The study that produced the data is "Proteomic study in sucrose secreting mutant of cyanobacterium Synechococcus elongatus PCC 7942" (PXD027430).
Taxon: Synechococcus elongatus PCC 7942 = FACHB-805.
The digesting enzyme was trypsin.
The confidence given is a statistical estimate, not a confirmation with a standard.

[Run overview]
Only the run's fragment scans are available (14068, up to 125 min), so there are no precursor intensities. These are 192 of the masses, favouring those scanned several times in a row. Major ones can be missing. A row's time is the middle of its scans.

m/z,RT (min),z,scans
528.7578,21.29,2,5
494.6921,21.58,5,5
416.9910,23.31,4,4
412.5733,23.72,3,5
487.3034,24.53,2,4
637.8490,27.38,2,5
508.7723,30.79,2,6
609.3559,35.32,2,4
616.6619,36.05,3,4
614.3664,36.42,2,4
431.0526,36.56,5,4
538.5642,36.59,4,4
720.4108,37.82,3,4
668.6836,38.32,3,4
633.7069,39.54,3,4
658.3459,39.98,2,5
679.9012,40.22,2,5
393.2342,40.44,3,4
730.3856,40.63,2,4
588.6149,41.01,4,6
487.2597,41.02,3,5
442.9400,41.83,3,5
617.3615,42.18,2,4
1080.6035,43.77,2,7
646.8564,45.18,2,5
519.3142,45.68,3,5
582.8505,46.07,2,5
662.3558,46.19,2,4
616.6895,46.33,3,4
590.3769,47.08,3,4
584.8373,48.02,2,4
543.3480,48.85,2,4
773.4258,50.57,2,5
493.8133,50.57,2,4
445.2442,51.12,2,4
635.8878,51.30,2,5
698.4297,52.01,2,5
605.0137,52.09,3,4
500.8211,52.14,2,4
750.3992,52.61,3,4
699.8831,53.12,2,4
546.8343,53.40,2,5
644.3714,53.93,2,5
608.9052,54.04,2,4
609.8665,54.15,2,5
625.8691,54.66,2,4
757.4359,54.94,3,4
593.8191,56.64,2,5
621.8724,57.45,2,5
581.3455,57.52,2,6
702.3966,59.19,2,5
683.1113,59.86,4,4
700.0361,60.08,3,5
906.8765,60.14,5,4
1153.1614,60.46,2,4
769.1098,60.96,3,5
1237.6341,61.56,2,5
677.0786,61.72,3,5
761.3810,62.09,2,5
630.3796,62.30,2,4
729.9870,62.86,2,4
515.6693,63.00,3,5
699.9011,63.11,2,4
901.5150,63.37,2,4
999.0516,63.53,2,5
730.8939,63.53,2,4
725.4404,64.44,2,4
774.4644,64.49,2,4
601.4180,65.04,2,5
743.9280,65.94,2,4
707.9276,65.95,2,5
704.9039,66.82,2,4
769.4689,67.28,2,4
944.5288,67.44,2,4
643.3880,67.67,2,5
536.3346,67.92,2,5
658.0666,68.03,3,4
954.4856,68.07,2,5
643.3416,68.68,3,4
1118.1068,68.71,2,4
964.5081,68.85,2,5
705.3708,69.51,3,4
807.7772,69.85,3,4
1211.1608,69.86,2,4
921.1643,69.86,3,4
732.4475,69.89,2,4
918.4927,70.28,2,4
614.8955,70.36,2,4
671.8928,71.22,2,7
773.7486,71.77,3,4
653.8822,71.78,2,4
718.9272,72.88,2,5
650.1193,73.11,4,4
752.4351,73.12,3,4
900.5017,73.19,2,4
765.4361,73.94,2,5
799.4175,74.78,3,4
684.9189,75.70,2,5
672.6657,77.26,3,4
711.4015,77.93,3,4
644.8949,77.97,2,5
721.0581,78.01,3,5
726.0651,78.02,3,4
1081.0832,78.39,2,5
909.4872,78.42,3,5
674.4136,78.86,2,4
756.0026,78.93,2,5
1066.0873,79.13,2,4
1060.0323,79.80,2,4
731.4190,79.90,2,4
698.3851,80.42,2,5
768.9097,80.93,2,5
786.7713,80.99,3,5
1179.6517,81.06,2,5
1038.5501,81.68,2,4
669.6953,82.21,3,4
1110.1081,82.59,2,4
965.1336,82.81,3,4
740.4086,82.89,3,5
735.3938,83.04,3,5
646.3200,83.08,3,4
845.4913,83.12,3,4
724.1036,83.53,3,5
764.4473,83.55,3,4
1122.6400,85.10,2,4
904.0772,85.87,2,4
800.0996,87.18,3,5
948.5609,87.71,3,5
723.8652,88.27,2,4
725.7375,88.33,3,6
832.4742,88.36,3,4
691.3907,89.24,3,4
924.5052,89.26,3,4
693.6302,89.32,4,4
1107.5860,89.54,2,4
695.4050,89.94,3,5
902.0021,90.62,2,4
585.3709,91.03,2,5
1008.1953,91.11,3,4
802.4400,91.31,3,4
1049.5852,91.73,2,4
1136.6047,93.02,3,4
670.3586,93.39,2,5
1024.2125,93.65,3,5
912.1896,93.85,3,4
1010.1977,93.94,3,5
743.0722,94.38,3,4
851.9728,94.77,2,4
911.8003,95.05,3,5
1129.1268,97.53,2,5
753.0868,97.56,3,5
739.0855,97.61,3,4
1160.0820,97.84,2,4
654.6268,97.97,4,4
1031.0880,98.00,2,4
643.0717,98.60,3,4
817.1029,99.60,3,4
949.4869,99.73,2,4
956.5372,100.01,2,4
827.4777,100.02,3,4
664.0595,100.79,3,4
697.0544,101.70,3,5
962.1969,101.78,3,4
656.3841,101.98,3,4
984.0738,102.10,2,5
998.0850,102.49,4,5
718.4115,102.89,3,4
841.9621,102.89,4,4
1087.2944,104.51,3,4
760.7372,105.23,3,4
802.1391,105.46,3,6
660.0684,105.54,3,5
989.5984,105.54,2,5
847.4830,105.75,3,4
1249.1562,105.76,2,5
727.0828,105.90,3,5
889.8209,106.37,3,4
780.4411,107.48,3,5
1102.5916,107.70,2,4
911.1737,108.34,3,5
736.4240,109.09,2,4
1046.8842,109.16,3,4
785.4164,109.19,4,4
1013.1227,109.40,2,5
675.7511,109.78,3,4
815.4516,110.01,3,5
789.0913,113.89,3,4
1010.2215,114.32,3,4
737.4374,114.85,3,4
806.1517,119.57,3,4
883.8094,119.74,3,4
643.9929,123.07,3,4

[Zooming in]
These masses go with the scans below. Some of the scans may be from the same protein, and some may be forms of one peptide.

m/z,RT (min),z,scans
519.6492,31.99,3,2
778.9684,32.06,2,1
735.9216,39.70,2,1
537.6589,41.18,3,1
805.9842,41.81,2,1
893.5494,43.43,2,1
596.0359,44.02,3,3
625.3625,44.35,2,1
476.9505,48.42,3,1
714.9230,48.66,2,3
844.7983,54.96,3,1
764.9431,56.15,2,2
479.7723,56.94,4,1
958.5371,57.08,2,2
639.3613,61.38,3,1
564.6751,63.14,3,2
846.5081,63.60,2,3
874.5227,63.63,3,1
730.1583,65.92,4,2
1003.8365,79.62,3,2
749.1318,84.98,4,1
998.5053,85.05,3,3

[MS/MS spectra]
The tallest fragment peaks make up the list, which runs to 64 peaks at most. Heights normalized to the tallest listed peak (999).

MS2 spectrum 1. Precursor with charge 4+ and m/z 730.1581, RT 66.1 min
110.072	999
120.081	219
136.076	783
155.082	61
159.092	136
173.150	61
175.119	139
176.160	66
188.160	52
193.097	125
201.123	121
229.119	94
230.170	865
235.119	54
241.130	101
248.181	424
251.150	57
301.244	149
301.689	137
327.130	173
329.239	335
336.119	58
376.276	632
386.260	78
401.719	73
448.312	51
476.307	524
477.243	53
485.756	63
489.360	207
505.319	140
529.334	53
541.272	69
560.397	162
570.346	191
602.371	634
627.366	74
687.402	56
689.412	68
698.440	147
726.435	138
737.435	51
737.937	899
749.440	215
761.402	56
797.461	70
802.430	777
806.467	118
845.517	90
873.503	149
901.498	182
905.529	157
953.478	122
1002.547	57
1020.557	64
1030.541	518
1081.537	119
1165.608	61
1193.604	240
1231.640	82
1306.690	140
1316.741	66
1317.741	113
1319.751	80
Putative peptide: [TMT6plex]-VFPGGDVEYLHPK[TMT6plex]DGVFPEK[TMT6plex]
P(correct): 99%
Peaks accounted for: 376.28 y(1) | 505.32 y(2) | 602.37 y(3) | 301.69 y(3)^2+ | 749.44 y(4) | 905.53 y(6) | 1020.56 y(7) | 689.41 y(8)^2+ | 737.94 y(9)^2+ | 806.47 y(10)^2+ | 329.24 b(1) | 476.31 b(2) | 687.40 b(5) | 802.43 b(6) | 901.50 b(7) | 1030.54 b(8) | 1193.60 b(9) | 1306.69 b(10) | 1002.55 y(7)-H2O | 797.46 y(10)-H2O^2+ | 301.24 a(1) | 448.31 a(2) | 873.50 a(7) | 1165.61 a(9) | 155.08 int. PG | 201.12 int. VE-CO | 229.12 int. VE | 235.12 int. HP | 251.15 int. LH | 327.13 int. PGGD | 570.35 int. PK[TMT6plex]D | 627.37 int. PK[TMT6plex]DG | 726.44 int. PK[TMT6plex]DGV | 110.07 H immonium | 120.08 F immonium | 136.08 Y immonium | 230.17 intact tag

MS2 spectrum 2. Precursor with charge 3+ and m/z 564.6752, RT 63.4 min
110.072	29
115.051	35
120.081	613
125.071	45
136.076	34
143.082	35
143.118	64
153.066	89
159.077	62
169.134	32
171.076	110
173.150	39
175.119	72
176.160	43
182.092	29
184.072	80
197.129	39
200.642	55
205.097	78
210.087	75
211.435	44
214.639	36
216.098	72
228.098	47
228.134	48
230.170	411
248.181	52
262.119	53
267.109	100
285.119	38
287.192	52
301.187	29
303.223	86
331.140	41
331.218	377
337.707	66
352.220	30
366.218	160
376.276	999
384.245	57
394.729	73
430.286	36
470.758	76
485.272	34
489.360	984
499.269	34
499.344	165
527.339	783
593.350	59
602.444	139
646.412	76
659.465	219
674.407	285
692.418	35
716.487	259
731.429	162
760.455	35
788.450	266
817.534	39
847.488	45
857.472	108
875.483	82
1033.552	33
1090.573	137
Putative peptide: [TMT6plex]-TPVFGGSTGGLLK[TMT6plex]
P(correct): 99%
Peaks accounted for: 376.28 y(1) | 489.36 y(2) | 602.44 y(3) | 659.47 y(4) | 716.49 y(5) | 817.53 y(6) | 331.22 b(1) | 527.34 b(3) | 674.41 b(4) | 731.43 b(5) | 788.45 b(6) | 875.48 b(7) | 1033.55 b(9) | 1090.57 b(10) | 857.47 b(7)-H2O | 303.22 a(1) | 499.34 a(3) | 646.41 a(4) | 760.46 a(6) | 847.49 a(7) | 115.05 int. GG | 159.08 int. TG | 169.13 int. PV-CO | 197.13 int. PV | 205.10 int. FG | 216.10 int. TGG | 228.13 int. GGL | 262.12 int. FGG | 120.08 F immonium | 230.17 intact tag

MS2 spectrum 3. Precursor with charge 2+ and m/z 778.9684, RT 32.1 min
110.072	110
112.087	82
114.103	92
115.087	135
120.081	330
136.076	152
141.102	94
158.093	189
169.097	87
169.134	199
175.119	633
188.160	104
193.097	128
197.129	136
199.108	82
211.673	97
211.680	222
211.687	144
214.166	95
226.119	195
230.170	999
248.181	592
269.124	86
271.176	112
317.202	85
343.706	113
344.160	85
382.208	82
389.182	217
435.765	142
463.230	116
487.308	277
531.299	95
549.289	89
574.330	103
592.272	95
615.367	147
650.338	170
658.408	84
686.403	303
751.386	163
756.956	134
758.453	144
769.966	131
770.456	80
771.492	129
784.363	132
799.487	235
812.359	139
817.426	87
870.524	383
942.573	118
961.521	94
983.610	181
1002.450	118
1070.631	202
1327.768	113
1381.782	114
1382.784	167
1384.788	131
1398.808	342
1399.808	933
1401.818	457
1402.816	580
Putative peptide: K[TMT6plex]EQALALGTQLR
P(correct): 75%
Other candidates: [TMT6plex]-KEQALALGTQLR - 10%; other - 15%
Peaks accounted for, assuming the first: 175.12 y(1) | 574.33 y(5) | 758.45 y(7) | 942.57 y(9) | 1070.63 y(10) | 487.31 b(2) | 615.37 b(3) | 686.40 b(4) | 799.49 b(5) | 870.52 b(6) | 435.77 b(6)^2+ | 983.61 b(7) | 158.09 y(1)-NH3 | 271.18 y(2)-NH3 | 658.41 a(4) | 771.49 a(5) | 769.97 precursor-H2O^2+ | 770.46 precursor-NH3^2+ | 112.09 R-NH3 immonium | 230.17 intact tag

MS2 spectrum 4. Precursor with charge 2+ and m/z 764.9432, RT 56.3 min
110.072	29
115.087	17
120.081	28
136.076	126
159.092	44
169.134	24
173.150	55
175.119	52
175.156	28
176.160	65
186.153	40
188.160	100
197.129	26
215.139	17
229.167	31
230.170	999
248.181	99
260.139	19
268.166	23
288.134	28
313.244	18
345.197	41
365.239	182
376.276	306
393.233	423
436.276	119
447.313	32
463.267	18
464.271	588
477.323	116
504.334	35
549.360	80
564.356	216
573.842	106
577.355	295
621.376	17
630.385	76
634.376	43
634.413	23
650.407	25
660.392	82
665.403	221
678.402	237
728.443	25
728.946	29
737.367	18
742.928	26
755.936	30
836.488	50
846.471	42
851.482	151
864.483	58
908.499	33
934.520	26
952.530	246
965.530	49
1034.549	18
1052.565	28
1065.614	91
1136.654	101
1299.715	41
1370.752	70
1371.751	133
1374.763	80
Putative peptide: [TMT6plex]-YAITWTSTK[TMT6plex]
P(correct): 99%
Peaks accounted for: 376.28 y(1) | 477.32 y(2) | 564.36 y(3) | 665.40 y(4) | 851.48 y(5) | 952.53 y(6) | 1065.61 y(7) | 1136.65 y(8) | 393.23 b(1) | 464.27 b(2) | 577.36 b(3) | 678.40 b(4) | 864.48 b(5) | 965.53 b(6) | 1052.57 b(7) | 934.52 y(6)-H2O | 660.39 b(4)-H2O | 846.47 b(5)-H2O | 1034.55 b(7)-H2O | 365.24 a(1) | 436.28 a(2) | 549.36 a(3) | 650.41 a(4) | 836.49 a(5) | 755.94 precursor-H2O^2+ | 197.13 int. IT-H2O | 215.14 int. IT | 260.14 int. TW-CO | 288.13 int. TW | 136.08 Y immonium | 159.09 W immonium | 230.17 intact tag

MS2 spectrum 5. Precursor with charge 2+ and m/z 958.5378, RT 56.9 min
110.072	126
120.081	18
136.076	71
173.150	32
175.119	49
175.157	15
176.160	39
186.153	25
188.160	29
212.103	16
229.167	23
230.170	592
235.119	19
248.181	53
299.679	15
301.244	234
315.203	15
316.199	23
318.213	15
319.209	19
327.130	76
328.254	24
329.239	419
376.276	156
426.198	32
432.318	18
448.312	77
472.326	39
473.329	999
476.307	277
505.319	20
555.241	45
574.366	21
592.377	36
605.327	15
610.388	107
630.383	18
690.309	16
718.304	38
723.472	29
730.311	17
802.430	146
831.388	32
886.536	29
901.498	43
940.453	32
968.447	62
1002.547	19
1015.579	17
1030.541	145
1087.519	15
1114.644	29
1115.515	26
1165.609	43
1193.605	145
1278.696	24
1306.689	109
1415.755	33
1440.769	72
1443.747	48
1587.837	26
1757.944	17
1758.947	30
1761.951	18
Compared with scan 1, the neutral mass is about 1001.54 Da lighter. Recurring here: that scan's b(1), b(2), b(6), b(7), b(8), b(9), b(10) and y(1).
Putative peptide: [TMT6plex]-VFPGGDVEYLHPK[TMT6plex]
P(correct): 99%
Peaks accounted for: 376.28 y(1) | 473.33 y(2) | 610.39 y(3) | 723.47 y(4) | 886.54 y(5) | 1015.58 y(6) | 1114.64 y(7) | 1440.77 y(11) | 1587.84 y(12) | 329.24 b(1) | 476.31 b(2) | 630.38 b(4) | 802.43 b(6) | 901.50 b(7) | 1030.54 b(8) | 1193.61 b(9) | 1306.69 b(10) | 1443.75 b(11) | 592.38 y(3)-H2O | 301.24 a(1) | 448.31 a(2) | 1002.55 a(8) | 1165.61 a(9) | 1278.70 a(10) | 1415.76 a(11) | 212.10 int. PGG | 235.12 int. HP | 327.13 int. PGGD | 426.20 int. PGGDV | 555.24 int. PGGDVE | 110.07 H immonium | 120.08 F immonium | 136.08 Y immonium | 230.17 intact tag

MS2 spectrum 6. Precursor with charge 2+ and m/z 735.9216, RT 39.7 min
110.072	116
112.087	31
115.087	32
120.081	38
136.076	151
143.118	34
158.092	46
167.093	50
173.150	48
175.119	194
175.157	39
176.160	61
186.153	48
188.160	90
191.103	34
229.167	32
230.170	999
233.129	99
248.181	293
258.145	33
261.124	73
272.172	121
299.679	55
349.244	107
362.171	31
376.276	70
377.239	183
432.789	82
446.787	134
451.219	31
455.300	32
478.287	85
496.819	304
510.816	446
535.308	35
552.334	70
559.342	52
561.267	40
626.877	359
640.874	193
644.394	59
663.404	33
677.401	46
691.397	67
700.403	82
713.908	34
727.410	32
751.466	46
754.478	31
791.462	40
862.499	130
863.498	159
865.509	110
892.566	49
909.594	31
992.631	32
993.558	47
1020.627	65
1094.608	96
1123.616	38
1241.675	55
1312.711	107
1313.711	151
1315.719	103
Putative peptide: [TMT6plex]-FTGK[TMT6plex]QPYTA
P(correct): 99%
Peaks accounted for: 191.10 y(2) | 451.22 y(4) | 993.56 y(7) | 1094.61 y(8) | 377.24 b(1) | 478.29 b(2) | 535.31 b(3) | 892.57 b(4) | 446.79 b(4)^2+ | 1020.63 b(5) | 510.82 b(5)^2+ | 559.34 b(6)^2+ | 640.87 b(7)^2+ | 691.40 b(8)^2+ | 561.27 y(5)-H2O | 349.24 a(1) | 992.63 a(5) | 727.41 precursor-NH3^2+ | 362.17 int. PYT | 644.39 int. TGK[TMT6plex]Q | 120.08 F immonium | 136.08 Y immonium | 230.17 intact tag

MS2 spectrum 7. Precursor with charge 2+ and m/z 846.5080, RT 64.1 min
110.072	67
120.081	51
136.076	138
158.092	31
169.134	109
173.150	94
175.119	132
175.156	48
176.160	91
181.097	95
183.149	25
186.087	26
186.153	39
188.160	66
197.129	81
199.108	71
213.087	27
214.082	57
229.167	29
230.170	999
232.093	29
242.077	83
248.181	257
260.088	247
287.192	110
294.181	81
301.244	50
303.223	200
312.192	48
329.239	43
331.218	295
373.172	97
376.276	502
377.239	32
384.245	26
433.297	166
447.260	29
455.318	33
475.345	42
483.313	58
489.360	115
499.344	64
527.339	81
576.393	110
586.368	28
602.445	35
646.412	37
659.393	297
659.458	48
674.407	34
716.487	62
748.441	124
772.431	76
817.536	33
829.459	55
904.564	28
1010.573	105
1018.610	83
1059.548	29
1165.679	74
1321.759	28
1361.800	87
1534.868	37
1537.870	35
The same neutral mass as scan 2, at another charge. Recurring here: that scan's b(1), b(3), b(4), y(1), y(2), y(3), y(5) and y(6).
Putative peptide: [TMT6plex]-TPVFGGSTGGLLK[TMT6plex]
P(correct): 99%
Peaks accounted for: 376.28 y(1) | 489.36 y(2) | 602.45 y(3) | 716.49 y(5) | 817.54 y(6) | 904.56 y(7) | 1018.61 y(9) | 1165.68 y(10) | 1361.80 y(12) | 331.22 b(1) | 527.34 b(3) | 674.41 b(4) | 303.22 a(1) | 499.34 a(3) | 646.41 a(4) | 120.08 F immonium | 230.17 intact tag

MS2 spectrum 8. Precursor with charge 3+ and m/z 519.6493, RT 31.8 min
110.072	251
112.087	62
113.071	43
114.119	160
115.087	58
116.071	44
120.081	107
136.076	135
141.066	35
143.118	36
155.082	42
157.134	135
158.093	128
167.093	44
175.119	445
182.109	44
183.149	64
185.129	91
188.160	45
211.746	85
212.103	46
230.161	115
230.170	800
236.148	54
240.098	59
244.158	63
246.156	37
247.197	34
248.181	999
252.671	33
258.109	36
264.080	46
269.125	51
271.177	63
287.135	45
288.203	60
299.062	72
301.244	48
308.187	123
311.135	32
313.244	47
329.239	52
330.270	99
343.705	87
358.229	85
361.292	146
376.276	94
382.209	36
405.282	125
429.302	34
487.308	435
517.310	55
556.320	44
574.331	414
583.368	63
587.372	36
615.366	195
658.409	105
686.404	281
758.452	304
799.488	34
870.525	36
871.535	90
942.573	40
Putative peptide: K[TMT6plex]EQALALGTQLR
P(correct): 95%
Peaks accounted for: 175.12 y(1) | 288.20 y(2) | 517.31 y(4) | 574.33 y(5) | 758.45 y(7) | 871.54 y(8) | 942.57 y(9) | 487.31 b(2) | 244.16 b(2)^2+ | 615.37 b(3) | 308.19 b(3)^2+ | 686.40 b(4) | 343.71 b(4)^2+ | 799.49 b(5) | 870.53 b(6) | 158.09 y(1)-NH3 | 271.18 y(2)-NH3 | 556.32 y(5)-H2O | 330.27 a(1) | 587.37 a(3) | 658.41 a(4) | 269.13 int. GTQ-H2O | 287.14 int. GTQ | 112.09 R-NH3 immonium | 230.17 intact tag

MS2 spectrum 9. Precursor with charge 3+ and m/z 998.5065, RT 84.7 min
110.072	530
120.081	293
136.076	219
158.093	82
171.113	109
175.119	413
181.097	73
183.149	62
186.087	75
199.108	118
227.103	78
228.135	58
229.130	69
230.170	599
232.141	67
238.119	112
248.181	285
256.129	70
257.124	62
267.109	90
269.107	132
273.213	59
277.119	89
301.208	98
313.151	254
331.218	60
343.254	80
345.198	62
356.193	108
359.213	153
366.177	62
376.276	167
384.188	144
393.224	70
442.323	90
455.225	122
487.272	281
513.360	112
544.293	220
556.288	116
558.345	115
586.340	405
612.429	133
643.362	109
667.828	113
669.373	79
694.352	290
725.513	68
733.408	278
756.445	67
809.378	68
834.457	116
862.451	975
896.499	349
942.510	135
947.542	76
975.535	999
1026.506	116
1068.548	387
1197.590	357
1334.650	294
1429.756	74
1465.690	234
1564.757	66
Putative peptide: [TMT6plex]-EQVFELPTGGAAVMHEGDNLLYFAR
P(correct): 99%
Peaks accounted for: 175.12 y(1) | 393.22 y(3) | 556.29 y(4) | 669.37 y(5) | 896.50 y(7) | 1068.55 y(9) | 1197.59 y(10) | 1334.65 y(11) | 667.83 y(11)^2+ | 1465.69 y(12) | 1564.76 y(13) | 359.21 b(1) | 487.27 b(2) | 586.34 b(3) | 733.41 b(4) | 862.45 b(5) | 975.54 b(6) | 1429.76 b(12) | 158.09 y(1)-NH3 | 229.13 y(2)-NH3 | 331.22 a(1) | 558.35 a(3) | 834.46 a(5) | 947.54 a(6) | 171.11 int. AV | 181.10 int. PT-H2O | 186.09 int. GGA | 199.11 int. PT | 228.14 int. QV | 238.12 int. PTG-H2O | 256.13 int. PTG | 257.12 int. GGAA | 267.11 int. HE | 269.11 int. MH | 277.12 int. FE | 313.15 int. PTGG | 384.19 int. PTGGA | 455.23 int. PTGGAA | 110.07 H immonium | 120.08 F immonium | 136.08 Y immonium | 230.17 intact tag

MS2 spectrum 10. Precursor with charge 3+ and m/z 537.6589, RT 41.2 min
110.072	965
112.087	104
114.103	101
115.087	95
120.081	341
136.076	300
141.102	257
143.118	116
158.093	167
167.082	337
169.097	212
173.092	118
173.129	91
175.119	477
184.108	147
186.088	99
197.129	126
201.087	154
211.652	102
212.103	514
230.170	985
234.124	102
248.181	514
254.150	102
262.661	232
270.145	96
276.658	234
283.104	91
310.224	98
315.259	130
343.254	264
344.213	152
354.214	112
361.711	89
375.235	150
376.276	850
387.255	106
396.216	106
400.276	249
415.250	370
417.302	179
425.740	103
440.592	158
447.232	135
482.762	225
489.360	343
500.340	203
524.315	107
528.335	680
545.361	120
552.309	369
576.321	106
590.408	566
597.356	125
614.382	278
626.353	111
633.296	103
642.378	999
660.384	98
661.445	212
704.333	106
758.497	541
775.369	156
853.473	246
Putative peptide: [TMT6plex]-IGQNPNPATIK[TMT6plex]
P(correct): 99%
Peaks accounted for: 376.28 y(1) | 489.36 y(2) | 590.41 y(3) | 661.45 y(4) | 758.50 y(5) | 343.25 b(1) | 400.28 b(2) | 528.34 b(3) | 642.38 b(4) | 853.47 b(6) | 626.35 y(10)-NH3^2+ | 315.26 a(1) | 500.34 a(3) | 614.38 a(4) | 270.15 int. PAT | 230.17 intact tag

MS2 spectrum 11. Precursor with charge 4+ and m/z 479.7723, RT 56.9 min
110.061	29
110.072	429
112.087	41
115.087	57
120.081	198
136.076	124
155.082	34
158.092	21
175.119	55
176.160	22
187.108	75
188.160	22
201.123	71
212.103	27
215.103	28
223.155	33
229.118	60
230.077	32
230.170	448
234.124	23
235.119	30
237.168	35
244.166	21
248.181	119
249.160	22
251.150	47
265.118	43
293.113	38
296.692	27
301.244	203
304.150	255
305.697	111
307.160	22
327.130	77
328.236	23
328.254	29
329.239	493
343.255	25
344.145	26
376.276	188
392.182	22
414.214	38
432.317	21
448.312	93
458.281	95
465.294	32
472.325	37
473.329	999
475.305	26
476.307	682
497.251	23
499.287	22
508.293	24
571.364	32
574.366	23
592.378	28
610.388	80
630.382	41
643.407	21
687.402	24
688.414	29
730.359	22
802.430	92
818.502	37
Same neutral mass as scan 5, in a different charge state and at about the same time. Shared peaks include that scan's b(1), b(2), b(4), b(6), y(1), y(2) and y(3).
Putative peptide: [TMT6plex]-VFPGGDVEYLHPK[TMT6plex]
P(correct): 99%
Peaks accounted for: 376.28 y(1) | 473.33 y(2) | 237.17 y(2)^2+ | 610.39 y(3) | 305.70 y(3)^2+ | 508.29 y(6)^2+ | 329.24 b(1) | 476.31 b(2) | 630.38 b(4) | 687.40 b(5) | 802.43 b(6) | 592.38 y(3)-H2O | 499.29 y(6)-H2O^2+ | 301.24 a(1) | 448.31 a(2) | 155.08 int. PG | 187.11 int. DV-CO | 201.12 int. VE-CO | 212.10 int. PGG | 215.10 int. DV | 223.16 int. LH-CO | 229.12 int. VE | 230.08 int. GGD | 235.12 int. HP | 251.15 int. LH | 265.12 int. EY-CO | 293.11 int. EY | 327.13 int. PGGD | 344.15 int. DVE | 392.18 int. VEY | 414.21 int. YLH | 110.07 H immonium | 120.08 F immonium | 136.08 Y immonium | 230.17 intact tag

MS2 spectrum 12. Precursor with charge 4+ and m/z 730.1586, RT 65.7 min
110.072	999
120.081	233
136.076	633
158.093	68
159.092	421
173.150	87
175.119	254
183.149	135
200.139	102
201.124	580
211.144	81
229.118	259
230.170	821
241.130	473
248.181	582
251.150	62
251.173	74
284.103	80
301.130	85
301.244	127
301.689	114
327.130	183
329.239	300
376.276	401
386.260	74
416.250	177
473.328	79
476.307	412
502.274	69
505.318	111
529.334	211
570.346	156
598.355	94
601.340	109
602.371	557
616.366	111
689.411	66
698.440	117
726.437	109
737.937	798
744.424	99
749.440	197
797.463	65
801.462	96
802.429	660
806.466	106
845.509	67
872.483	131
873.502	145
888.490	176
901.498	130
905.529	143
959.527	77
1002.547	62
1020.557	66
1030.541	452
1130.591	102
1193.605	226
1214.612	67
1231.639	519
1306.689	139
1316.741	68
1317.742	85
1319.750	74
Same precursor as scan 1 and at about the same time. Shared peaks include that scan's y(3), y(3)^2+, y(4), y(6), y(7), y(8)^2+, y(9)^2+ and y(10)^2+.
Putative peptide: [TMT6plex]-VFPGGDVEYLHPK[TMT6plex]DGVFPEK[TMT6plex]
P(correct): 99%
Peaks accounted for: 376.28 y(1) | 505.32 y(2) | 602.37 y(3) | 301.69 y(3)^2+ | 749.44 y(4) | 905.53 y(6) | 1020.56 y(7) | 689.41 y(8)^2+ | 737.94 y(9)^2+ | 806.47 y(10)^2+ | 329.24 b(1) | 476.31 b(2) | 802.43 b(6) | 901.50 b(7) | 1030.54 b(8) | 1193.61 b(9) | 1306.69 b(10) | 1002.55 y(7)-H2O | 502.27 y(7)-NH3^2+ | 797.46 y(10)-H2O^2+ | 301.24 a(1) | 873.50 a(7) | 201.12 int. VE-CO | 229.12 int. VE | 251.15 int. LH | 327.13 int. PGGD | 570.35 int. PK[TMT6plex]D | 726.44 int. PK[TMT6plex]DGV | 110.07 H immonium | 120.08 F immonium | 136.08 Y immonium | 230.17 intact tag

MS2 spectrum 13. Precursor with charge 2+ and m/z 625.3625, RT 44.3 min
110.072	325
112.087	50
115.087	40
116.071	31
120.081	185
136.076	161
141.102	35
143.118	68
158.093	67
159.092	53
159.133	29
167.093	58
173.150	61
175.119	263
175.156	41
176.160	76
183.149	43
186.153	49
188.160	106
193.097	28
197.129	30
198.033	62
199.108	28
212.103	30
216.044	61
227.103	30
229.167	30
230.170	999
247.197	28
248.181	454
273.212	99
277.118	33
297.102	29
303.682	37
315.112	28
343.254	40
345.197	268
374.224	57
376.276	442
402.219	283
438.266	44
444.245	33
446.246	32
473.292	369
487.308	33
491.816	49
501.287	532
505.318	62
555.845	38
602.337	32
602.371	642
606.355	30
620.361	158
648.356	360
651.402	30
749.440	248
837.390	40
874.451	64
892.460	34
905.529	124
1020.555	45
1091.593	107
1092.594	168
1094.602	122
Compared with scan 1, the neutral mass is about 1667.89 Da lighter. The peaks in common include that scan's y(1), y(2), y(3), y(4) and y(6).
Putative peptide: [TMT6plex]-DGVFPEK[TMT6plex]
P(correct): 99%
Peaks accounted for: 376.28 y(1) | 505.32 y(2) | 602.37 y(3) | 749.44 y(4) | 905.53 y(6) | 345.20 b(1) | 402.22 b(2) | 501.29 b(3) | 648.36 b(4) | 874.45 b(6) | 487.31 y(2)-H2O | 374.22 a(2) | 473.29 a(3) | 620.36 a(4) | 199.11 int. PE-CO | 227.10 int. PE | 120.08 F immonium | 230.17 intact tag

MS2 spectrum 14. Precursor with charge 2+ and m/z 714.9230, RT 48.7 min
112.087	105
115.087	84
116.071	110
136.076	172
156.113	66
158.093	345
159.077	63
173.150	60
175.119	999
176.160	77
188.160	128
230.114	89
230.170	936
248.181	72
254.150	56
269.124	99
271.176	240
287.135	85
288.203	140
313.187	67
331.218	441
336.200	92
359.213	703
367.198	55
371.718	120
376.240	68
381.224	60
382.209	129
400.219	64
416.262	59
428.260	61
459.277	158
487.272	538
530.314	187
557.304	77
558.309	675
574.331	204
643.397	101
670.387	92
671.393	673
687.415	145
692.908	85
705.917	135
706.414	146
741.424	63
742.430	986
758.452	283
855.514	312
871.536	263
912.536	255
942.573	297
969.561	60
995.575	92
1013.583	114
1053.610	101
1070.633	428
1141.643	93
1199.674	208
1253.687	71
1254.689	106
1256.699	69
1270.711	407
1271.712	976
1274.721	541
Compared with scan 8, the neutral mass is about 128.09 Da lighter. Recurring here: that scan's y(1), y(2), y(5), y(7), y(8) and y(9). Shifted by that mass: scan 8's b(2) to 359.21 (b(1) here), b(3) to 487.27 (b(2) here), b(4) to 558.31 (b(3) here), b(5) to 671.39 (b(4) here), b(6) to 742.43 (b(5) here).
Putative peptide: [TMT6plex]-EQALALGTQLR
P(correct): 99%
Peaks accounted for: 175.12 y(1) | 288.20 y(2) | 416.26 y(3) | 574.33 y(5) | 687.42 y(6) | 758.45 y(7) | 871.54 y(8) | 942.57 y(9) | 1070.63 y(10) | 359.21 b(1) | 487.27 b(2) | 558.31 b(3) | 671.39 b(4) | 742.43 b(5) | 855.51 b(6) | 912.54 b(7) | 1013.58 b(8) | 1141.64 b(9) | 158.09 y(1)-NH3 | 271.18 y(2)-NH3 | 557.30 y(5)-NH3 | 670.39 y(6)-NH3 | 741.42 y(7)-NH3 | 1053.61 y(10)-NH3 | 995.58 b(8)-H2O | 331.22 a(1) | 459.28 a(2) | 530.31 a(3) | 643.40 a(4) | 705.92 precursor-H2O^2+ | 706.41 precursor-NH3^2+ | 159.08 int. GT | 230.11 int. TQ | 269.12 int. GTQ-H2O | 287.14 int. GTQ | 313.19 int. QAL | 400.22 int. LGTQ | 112.09 R-NH3 immonium | 230.17 intact tag

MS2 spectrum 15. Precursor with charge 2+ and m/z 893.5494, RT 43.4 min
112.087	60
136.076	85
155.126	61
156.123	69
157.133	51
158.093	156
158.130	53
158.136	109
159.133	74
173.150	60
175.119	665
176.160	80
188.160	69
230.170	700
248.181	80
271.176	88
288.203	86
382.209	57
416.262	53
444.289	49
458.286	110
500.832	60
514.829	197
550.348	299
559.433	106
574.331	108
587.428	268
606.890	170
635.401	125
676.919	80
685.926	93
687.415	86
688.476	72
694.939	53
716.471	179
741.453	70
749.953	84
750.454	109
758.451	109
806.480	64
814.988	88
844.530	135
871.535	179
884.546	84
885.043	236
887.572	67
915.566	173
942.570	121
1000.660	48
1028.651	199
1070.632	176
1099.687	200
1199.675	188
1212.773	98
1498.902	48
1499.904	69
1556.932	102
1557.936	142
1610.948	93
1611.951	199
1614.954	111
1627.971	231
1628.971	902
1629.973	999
Compared with scan 8, the neutral mass is about 229.16 Da heavier. Shared peaks include scan 8's y(1), y(2), y(5), y(7), y(8) and y(9). Moved by the same mass: scan 8's b(2) to 716.47, b(3) to 844.53, b(4) to 915.57, b(5) to 1028.65, b(6) to 1099.69.
Putative peptide: [TMT6plex]-K[TMT6plex]EQALALGTQLR
P(correct): 99%
Peaks accounted for: 175.12 y(1) | 288.20 y(2) | 416.26 y(3) | 574.33 y(5) | 687.42 y(6) | 758.45 y(7) | 871.54 y(8) | 942.57 y(9) | 1070.63 y(10) | 1199.68 y(11) | 587.43 b(1) | 716.47 b(2) | 844.53 b(3) | 915.57 b(4) | 1028.65 b(5) | 1099.69 b(6) | 550.35 b(6)^2+ | 1212.77 b(7) | 606.89 b(7)^2+ | 635.40 b(8)^2+ | 685.93 b(9)^2+ | 1498.90 b(10) | 749.95 b(10)^2+ | 158.09 y(1)-NH3 | 271.18 y(2)-NH3 | 676.92 b(9)-H2O^2+ | 559.43 a(1) | 688.48 a(2) | 887.57 a(4) | 1000.66 a(5) | 884.55 precursor-H2O^2+ | 885.04 precursor-NH3^2+ | 112.09 R-NH3 immonium | 230.17 intact tag | 750.45 b(10)^2+ isotope | 1499.90 b(10) isotope

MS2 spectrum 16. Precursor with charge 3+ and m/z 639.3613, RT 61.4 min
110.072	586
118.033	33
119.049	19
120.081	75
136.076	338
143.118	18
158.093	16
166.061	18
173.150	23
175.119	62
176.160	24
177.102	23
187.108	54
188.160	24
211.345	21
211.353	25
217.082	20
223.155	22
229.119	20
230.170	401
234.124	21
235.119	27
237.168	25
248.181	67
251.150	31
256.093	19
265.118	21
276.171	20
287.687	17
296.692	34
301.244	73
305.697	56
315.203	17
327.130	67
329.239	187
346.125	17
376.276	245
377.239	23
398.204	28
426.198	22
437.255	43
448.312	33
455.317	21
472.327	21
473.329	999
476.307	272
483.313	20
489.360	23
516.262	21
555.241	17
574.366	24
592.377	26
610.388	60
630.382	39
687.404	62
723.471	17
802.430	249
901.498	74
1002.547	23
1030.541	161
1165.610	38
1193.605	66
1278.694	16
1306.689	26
Same neutral mass as scan 5, at another charge, but 4 min later. Recurring here: scan 5's b(7), b(8), b(9), b(10), y(1), y(2), y(3) and y(4).
Putative peptide: [TMT6plex]-VFPGGDVEYLHPK[TMT6plex]
P(correct): 99%
Peaks accounted for: 376.28 y(1) | 473.33 y(2) | 237.17 y(2)^2+ | 610.39 y(3) | 305.70 y(3)^2+ | 723.47 y(4) | 329.24 b(1) | 476.31 b(2) | 630.38 b(4) | 687.40 b(5) | 802.43 b(6) | 901.50 b(7) | 1030.54 b(8) | 1193.61 b(9) | 1306.69 b(10) | 455.32 y(2)-H2O | 592.38 y(3)-H2O | 301.24 a(1) | 448.31 a(2) | 1002.55 a(8) | 1165.61 a(9) | 1278.69 a(10) | 223.16 int. LH-CO | 229.12 int. VE | 235.12 int. HP | 251.15 int. LH | 327.13 int. PGGD | 426.20 int. PGGDV | 555.24 int. PGGDVE | 110.07 H immonium | 120.08 F immonium | 136.08 Y immonium | 230.17 intact tag

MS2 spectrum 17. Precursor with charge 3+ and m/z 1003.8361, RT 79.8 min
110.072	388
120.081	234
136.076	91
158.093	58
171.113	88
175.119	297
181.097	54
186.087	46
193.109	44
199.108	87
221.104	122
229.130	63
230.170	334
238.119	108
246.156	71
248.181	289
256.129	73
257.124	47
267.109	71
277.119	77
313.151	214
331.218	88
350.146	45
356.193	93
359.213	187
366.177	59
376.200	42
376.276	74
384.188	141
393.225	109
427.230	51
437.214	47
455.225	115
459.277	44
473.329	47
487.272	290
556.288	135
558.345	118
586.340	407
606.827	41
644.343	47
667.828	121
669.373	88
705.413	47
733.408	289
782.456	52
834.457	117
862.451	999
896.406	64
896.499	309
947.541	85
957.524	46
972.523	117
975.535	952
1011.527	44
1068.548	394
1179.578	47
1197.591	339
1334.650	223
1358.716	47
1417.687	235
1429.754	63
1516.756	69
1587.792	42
Against scan 9, the neutral mass is about 15.99 Da heavier. The peaks in common include scan 9's y(3), y(4), y(5), y(7), y(9), y(10), y(11) and y(11)^2+.
Putative peptide: [TMT6plex]-EQVFELPTGGAAVM[Oxidation]HEGDNLLYFAR
P(correct): 99%
Peaks accounted for: 175.12 y(1) | 246.16 y(2) | 393.23 y(3) | 556.29 y(4) | 669.37 y(5) | 782.46 y(6) | 896.50 y(7) | 1011.53 y(8) | 1068.55 y(9) | 1197.59 y(10) | 1334.65 y(11) | 667.83 y(11)^2+ | 359.21 b(1) | 487.27 b(2) | 586.34 b(3) | 733.41 b(4) | 862.45 b(5) | 975.54 b(6) | 1358.72 b(11) | 1429.75 b(12) | 158.09 y(1)-NH3 | 229.13 y(2)-NH3 | 376.20 y(3)-NH3 | 1179.58 y(10)-H2O | 1417.69 y(12)-CH4SO | 1516.76 y(13)-CH4SO | 1587.79 y(14)-CH4SO | 957.52 b(6)-H2O | 331.22 a(1) | 459.28 a(2) | 558.35 a(3) | 705.41 a(4) | 834.46 a(5) | 947.54 a(6) | 171.11 int. AV | 181.10 int. PT-H2O | 186.09 int. GGA | 199.11 int. PT | 238.12 int. PTG-H2O | 256.13 int. PTG | 257.12 int. GGAA | 267.11 int. HE | 277.12 int. FE | 313.15 int. PTGG | 384.19 int. PTGGA | 455.23 int. PTGGAA | 110.07 H immonium | 120.08 F immonium | 136.08 Y immonium | 230.17 intact tag

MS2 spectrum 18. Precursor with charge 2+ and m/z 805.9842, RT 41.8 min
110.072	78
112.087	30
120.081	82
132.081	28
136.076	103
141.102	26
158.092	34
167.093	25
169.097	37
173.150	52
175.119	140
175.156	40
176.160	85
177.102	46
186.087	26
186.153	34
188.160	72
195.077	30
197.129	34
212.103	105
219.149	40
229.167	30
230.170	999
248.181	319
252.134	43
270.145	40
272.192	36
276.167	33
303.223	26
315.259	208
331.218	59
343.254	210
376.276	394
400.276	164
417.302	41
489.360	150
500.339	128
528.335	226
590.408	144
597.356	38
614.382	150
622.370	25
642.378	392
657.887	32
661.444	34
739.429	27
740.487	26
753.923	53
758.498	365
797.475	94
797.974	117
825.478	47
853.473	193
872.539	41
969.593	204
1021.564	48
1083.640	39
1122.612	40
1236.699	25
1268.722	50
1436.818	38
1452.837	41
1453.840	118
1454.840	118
Same neutral mass as scan 10, in a different charge state. Shared peaks include scan 10's b(3), b(4), b(6), y(1), y(2), y(3), y(4) and y(5).
Putative peptide: [TMT6plex]-IGQNPNPATIK[TMT6plex]
P(correct): 99%
Peaks accounted for: 376.28 y(1) | 489.36 y(2) | 590.41 y(3) | 661.44 y(4) | 758.50 y(5) | 872.54 y(6) | 969.59 y(7) | 1083.64 y(8) | 1268.72 y(10) | 343.25 b(1) | 400.28 b(2) | 528.34 b(3) | 642.38 b(4) | 739.43 b(5) | 853.47 b(6) | 1021.56 b(8) | 1122.61 b(9) | 740.49 y(5)-H2O | 315.26 a(1) | 500.34 a(3) | 614.38 a(4) | 825.48 a(6) | 797.48 precursor-NH3^2+ | 141.10 int. PA-CO | 158.09 int. GQ-CO | 169.10 int. PA | 186.09 int. GQ | 212.10 int. NP | 252.13 int. PAT-H2O | 270.15 int. PAT | 230.17 intact tag | 797.97 precursor-NH3^2+ isotope

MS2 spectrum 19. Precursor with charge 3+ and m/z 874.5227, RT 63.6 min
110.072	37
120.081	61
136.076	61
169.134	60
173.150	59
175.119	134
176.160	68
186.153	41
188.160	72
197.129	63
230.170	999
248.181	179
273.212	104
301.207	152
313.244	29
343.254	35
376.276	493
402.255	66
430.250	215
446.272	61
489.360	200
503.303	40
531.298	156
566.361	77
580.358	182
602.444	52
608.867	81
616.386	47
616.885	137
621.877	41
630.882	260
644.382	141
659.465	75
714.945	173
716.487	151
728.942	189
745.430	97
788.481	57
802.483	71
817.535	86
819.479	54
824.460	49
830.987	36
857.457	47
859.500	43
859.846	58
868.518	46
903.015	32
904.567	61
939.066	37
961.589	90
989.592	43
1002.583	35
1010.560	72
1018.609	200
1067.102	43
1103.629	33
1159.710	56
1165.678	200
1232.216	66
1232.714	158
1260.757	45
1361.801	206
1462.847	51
Compared with scan 2, the neutral mass is about 929.54 Da heavier. Recurring here: that scan's y(1), y(2), y(3), y(4), y(5) and y(6). Shifted by that mass: scan 2's b(1) to 1260.76 (b(8) here).
Putative peptide: [TMT6plex]-AETLTGK[TMT6plex]TPVFGGSTGGLLK[TMT6plex]
P(correct): 99%
Peaks accounted for: 376.28 y(1) | 489.36 y(2) | 602.44 y(3) | 659.47 y(4) | 716.49 y(5) | 817.54 y(6) | 904.57 y(7) | 961.59 y(8) | 1018.61 y(9) | 1165.68 y(10) | 1361.80 y(12) | 1462.85 y(13) | 939.07 y(15)^2+ | 989.59 y(16)^2+ | 301.21 b(1) | 430.25 b(2) | 531.30 b(3) | 644.38 b(4) | 745.43 b(5) | 1159.71 b(7) | 580.36 b(7)^2+ | 1260.76 b(8) | 630.88 b(8)^2+ | 728.94 b(10)^2+ | 802.48 b(11)^2+ | 830.99 b(12)^2+ | 859.50 b(13)^2+ | 903.02 b(14)^2+ | 1010.56 b(17)^2+ | 1067.10 b(18)^2+ | 621.88 b(8)-H2O^2+ | 273.21 a(1) | 402.26 a(2) | 503.30 a(3) | 616.39 a(4) | 868.52 precursor-H2O^3+ | 169.13 int. PV-CO | 197.13 int. PV | 120.08 F immonium | 230.17 intact tag

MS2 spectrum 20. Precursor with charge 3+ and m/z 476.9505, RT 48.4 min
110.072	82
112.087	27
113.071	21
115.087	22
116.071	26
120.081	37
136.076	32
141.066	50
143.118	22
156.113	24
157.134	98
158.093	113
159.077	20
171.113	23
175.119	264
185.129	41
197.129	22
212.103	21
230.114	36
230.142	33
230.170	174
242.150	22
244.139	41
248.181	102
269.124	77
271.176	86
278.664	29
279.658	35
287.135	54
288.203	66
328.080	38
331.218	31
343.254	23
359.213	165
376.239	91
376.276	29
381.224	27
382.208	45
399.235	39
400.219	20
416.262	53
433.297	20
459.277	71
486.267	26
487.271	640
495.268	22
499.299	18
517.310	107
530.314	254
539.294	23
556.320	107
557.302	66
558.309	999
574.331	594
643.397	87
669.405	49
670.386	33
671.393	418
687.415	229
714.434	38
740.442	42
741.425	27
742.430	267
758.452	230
Same neutral mass as scan 14, at another charge and at about the same time. The peaks in common include that scan's b(4), b(5), y(1), y(2), y(3), y(5), y(6) and y(7).
Putative peptide: [TMT6plex]-EQALALGTQLR
P(correct): 99%
Peaks accounted for: 175.12 y(1) | 288.20 y(2) | 416.26 y(3) | 517.31 y(4) | 574.33 y(5) | 687.42 y(6) | 758.45 y(7) | 359.21 b(1) | 487.27 b(2) | 558.31 b(3) | 671.39 b(4) | 742.43 b(5) | 158.09 y(1)-NH3 | 271.18 y(2)-NH3 | 399.24 y(3)-NH3 | 499.30 y(4)-H2O | 556.32 y(5)-H2O | 557.30 y(5)-NH3 | 278.66 y(5)-H2O^2+ | 669.41 y(6)-H2O | 670.39 y(6)-NH3 | 740.44 y(7)-H2O | 741.43 y(7)-NH3 | 331.22 a(1) | 459.28 a(2) | 530.31 a(3) | 643.40 a(4) | 714.43 a(5) | 141.07 int. GT-H2O | 143.12 int. LG-CO | 157.13 int. AL-CO | 159.08 int. GT | 171.11 int. LG | 185.13 int. AL | 212.10 int. TQ-H2O | 230.11 int. TQ | 242.15 int. QL | 269.12 int. GTQ-H2O | 287.14 int. GTQ | 400.22 int. LGTQ | 112.09 R-NH3 immonium | 230.17 intact tag

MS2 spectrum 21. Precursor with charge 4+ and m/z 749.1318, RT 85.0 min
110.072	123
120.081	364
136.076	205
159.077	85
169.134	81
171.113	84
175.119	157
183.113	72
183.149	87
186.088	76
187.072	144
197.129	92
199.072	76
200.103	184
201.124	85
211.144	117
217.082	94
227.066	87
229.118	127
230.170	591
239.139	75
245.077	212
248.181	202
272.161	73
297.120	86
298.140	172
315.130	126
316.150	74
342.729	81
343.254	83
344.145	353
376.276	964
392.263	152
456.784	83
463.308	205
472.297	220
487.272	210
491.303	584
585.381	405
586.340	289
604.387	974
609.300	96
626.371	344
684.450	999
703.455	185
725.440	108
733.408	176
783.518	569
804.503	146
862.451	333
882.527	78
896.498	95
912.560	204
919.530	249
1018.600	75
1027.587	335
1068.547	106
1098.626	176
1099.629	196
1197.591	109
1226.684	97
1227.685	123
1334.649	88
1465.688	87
The same neutral mass as scan 9, at another charge and at about the same time. Recurring here: scan 9's b(4), b(5), y(1), y(7), y(9), y(10), y(11) and y(12).
Putative peptide: [TMT6plex]-EQVFELPTGGAAVMHEGDNLLYFAR
P(correct): 90%
Peaks accounted for: 175.12 y(1) | 896.50 y(7) | 1068.55 y(9) | 1197.59 y(10) | 1334.65 y(11) | 1465.69 y(12) | 487.27 b(2) | 586.34 b(3) | 733.41 b(4) | 862.45 b(5) | 110.07 H immonium | 120.08 F immonium | 136.08 Y immonium | 230.17 intact tag
Further peaks fit a co-eluting peptide: [TMT6plex]-LEIVVEDAQVDTVIDK[TMT6plex], charge 3, m/z 748.76; its peaks: 376.28 y(1) | 472.30 b(2) | 491.30 y(2) | 585.38 b(3) | 604.39 y(3) | 684.45 b(4) | 703.46 y(4) | 783.52 b(5) | 804.50 y(5) | 912.56 b(6) | 919.53 y(6) | 1018.60 y(7) | 1027.59 b(7) | 1098.63 b(8) | 1226.68 b(9)

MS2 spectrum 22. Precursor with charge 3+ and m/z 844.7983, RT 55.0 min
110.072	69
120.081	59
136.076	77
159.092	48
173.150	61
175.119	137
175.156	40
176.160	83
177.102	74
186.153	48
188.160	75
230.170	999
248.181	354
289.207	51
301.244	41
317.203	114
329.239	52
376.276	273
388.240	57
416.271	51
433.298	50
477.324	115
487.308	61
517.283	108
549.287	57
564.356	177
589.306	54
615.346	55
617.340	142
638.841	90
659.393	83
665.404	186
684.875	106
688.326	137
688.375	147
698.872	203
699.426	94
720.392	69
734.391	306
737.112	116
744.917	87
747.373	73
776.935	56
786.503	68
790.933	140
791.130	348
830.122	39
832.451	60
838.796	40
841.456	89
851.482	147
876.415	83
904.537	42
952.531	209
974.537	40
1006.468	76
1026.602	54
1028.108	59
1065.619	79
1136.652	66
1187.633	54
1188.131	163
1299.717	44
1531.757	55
Against scan 4, the neutral mass is about 1003.50 Da heavier. The peaks in common include scan 4's y(1), y(2), y(3), y(4), y(5), y(6), y(7) and y(8).
Putative peptide: [TMT6plex]-SAETEEK[TMT6plex]YAITWTSTK[TMT6plex]
P(correct): 99%
Peaks accounted for: 376.28 y(1) | 477.32 y(2) | 564.36 y(3) | 665.40 y(4) | 851.48 y(5) | 952.53 y(6) | 1065.62 y(7) | 1136.65 y(8) | 1299.72 y(9) | 317.20 b(1) | 388.24 b(2) | 517.28 b(3) | 747.37 b(5) | 876.42 b(6) | 617.34 b(7)^2+ | 698.87 b(8)^2+ | 734.39 b(9)^2+ | 790.93 b(10)^2+ | 841.46 b(11)^2+ | 832.45 b(11)-H2O^2+ | 289.21 a(1) | 838.80 precursor-H2O^3+ | 136.08 Y immonium | 159.09 W immonium | 230.17 intact tag

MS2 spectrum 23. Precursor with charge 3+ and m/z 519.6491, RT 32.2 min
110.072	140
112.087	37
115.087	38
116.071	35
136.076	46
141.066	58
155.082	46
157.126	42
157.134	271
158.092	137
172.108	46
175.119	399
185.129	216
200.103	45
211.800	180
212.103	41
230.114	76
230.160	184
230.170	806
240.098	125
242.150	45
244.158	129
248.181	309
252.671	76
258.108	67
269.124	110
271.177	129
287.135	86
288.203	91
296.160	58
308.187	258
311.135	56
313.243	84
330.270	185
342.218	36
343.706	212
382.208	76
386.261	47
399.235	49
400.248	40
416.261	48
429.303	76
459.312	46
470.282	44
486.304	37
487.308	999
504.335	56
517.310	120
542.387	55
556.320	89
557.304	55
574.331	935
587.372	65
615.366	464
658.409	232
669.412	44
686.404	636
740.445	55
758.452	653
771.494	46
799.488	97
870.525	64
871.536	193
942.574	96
The same precursor as scan 8 and at about the same time. Recurring here: scan 8's b(6), y(1), y(2), y(4), y(5), y(7), y(8) and y(9).
Putative peptide: K[TMT6plex]EQALALGTQLR
P(correct): 80%
Other candidates: [TMT6plex]-KEQALALGTQLR - 20%
Peaks accounted for, assuming the first: 175.12 y(1) | 288.20 y(2) | 416.26 y(3) | 517.31 y(4) | 574.33 y(5) | 758.45 y(7) | 871.54 y(8) | 942.57 y(9) | 487.31 b(2) | 244.16 b(2)^2+ | 615.37 b(3) | 308.19 b(3)^2+ | 686.40 b(4) | 343.71 b(4)^2+ | 799.49 b(5) | 400.25 b(5)^2+ | 870.53 b(6) | 158.09 y(1)-NH3 | 271.18 y(2)-NH3 | 399.24 y(3)-NH3 | 556.32 y(5)-H2O | 557.30 y(5)-NH3 | 740.45 y(7)-H2O | 470.28 b(2)-NH3 | 330.27 a(1) | 459.31 a(2) | 587.37 a(3) | 658.41 a(4) | 771.49 a(5) | 157.13 int. AL-CO | 172.11 int. QA-CO | 185.13 int. AL | 200.10 int. QA | 212.10 int. TQ-H2O | 230.11 int. TQ | 240.10 int. EQ-H2O | 242.15 int. QL | 258.11 int. EQ | 269.12 int. GTQ-H2O | 287.14 int. GTQ | 112.09 R-NH3 immonium | 230.17 intact tag

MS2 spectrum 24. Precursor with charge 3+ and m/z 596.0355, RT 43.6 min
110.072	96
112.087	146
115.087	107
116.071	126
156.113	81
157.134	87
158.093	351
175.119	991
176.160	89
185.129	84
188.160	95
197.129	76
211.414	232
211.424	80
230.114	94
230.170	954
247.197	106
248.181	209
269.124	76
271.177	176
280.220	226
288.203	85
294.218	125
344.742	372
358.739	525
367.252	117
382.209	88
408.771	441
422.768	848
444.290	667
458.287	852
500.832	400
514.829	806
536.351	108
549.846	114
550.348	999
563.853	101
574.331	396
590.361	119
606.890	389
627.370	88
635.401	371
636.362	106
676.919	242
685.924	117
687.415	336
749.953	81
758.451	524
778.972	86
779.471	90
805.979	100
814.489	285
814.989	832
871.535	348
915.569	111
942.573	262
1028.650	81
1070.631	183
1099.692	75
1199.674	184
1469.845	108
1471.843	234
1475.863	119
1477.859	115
The same neutral mass as scan 15, in a different charge state and at about the same time. The peaks in common include that scan's y(2), y(5), y(6), y(7), y(8), y(9), y(10) and y(11).
Putative peptide: [TMT6plex]-K[TMT6plex]EQALALGTQLR
P(correct): 99%
Peaks accounted for: 175.12 y(1) | 288.20 y(2) | 574.33 y(5) | 687.42 y(6) | 758.45 y(7) | 871.54 y(8) | 942.57 y(9) | 1070.63 y(10) | 1199.67 y(11) | 294.22 b(1)^2+ | 358.74 b(2)^2+ | 422.77 b(3)^2+ | 915.57 b(4) | 458.29 b(4)^2+ | 1028.65 b(5) | 514.83 b(5)^2+ | 1099.69 b(6) | 550.35 b(6)^2+ | 606.89 b(7)^2+ | 635.40 b(8)^2+ | 685.92 b(9)^2+ | 749.95 b(10)^2+ | 158.09 y(1)-NH3 | 271.18 y(2)-NH3 | 676.92 b(9)-H2O^2+ | 590.36 precursor-NH3^3+ | 157.13 int. AL-CO | 185.13 int. AL | 230.11 int. TQ | 112.09 R-NH3 immonium | 230.17 intact tag

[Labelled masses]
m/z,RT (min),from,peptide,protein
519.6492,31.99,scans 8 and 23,K[TMT6plex]EQALALGTQLR,psaD
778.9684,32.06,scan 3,K[TMT6plex]EQALALGTQLR (site uncertain),psaD
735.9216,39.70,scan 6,[TMT6plex]-FTGK[TMT6plex]QPYTA,psaD
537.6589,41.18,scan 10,[TMT6plex]-IGQNPNPATIK[TMT6plex],psaD
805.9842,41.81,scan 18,[TMT6plex]-IGQNPNPATIK[TMT6plex],psaD
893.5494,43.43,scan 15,[TMT6plex]-K[TMT6plex]EQALALGTQLR,psaD
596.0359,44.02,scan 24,[TMT6plex]-K[TMT6plex]EQALALGTQLR,psaD
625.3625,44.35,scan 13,[TMT6plex]-DGVFPEK[TMT6plex],psaD
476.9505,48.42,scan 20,[TMT6plex]-EQALALGTQLR,psaD
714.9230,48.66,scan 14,[TMT6plex]-EQALALGTQLR,psaD
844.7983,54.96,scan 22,[TMT6plex]-SAETEEK[TMT6plex]YAITWTSTK[TMT6plex],psaD
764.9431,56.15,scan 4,[TMT6plex]-YAITWTSTK[TMT6plex],psaD
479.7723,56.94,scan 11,[TMT6plex]-VFPGGDVEYLHPK[TMT6plex],a variant or close relative of psaD
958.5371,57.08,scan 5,[TMT6plex]-VFPGGDVEYLHPK[TMT6plex],a variant or close relative of psaD
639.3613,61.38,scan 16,[TMT6plex]-VFPGGDVEYLHPK[TMT6plex],a variant or close relative of psaD
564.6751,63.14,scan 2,[TMT6plex]-TPVFGGSTGGLLK[TMT6plex],psaD
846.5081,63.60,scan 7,[TMT6plex]-TPVFGGSTGGLLK[TMT6plex],psaD
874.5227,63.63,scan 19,[TMT6plex]-AETLTGK[TMT6plex]TPVFGGSTGGLLK[TMT6plex],psaD
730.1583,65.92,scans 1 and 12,[TMT6plex]-VFPGGDVEYLHPK[TMT6plex]DGVFPEK[TMT6plex],a variant or close relative of psaD
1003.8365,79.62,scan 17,[TMT6plex]-EQVFELPTGGAAVM[Oxidation]HEGDNLLYFAR,psaD
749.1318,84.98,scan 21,[TMT6plex]-EQVFELPTGGAAVMHEGDNLLYFAR,psaD
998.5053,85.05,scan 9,[TMT6plex]-EQVFELPTGGAAVMHEGDNLLYFAR,psaD

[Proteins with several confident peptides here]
- Scans 1, 2, 3, 4, 5, 6, 7, 8, 9, 10, 11, 12, 13, 14, 15, 16, 17, 18, 19, 20, 21, 22, 23 and 24: 12 peptides of Photosystem I reaction center subunit II (psaD, P23076) or of its close relatives.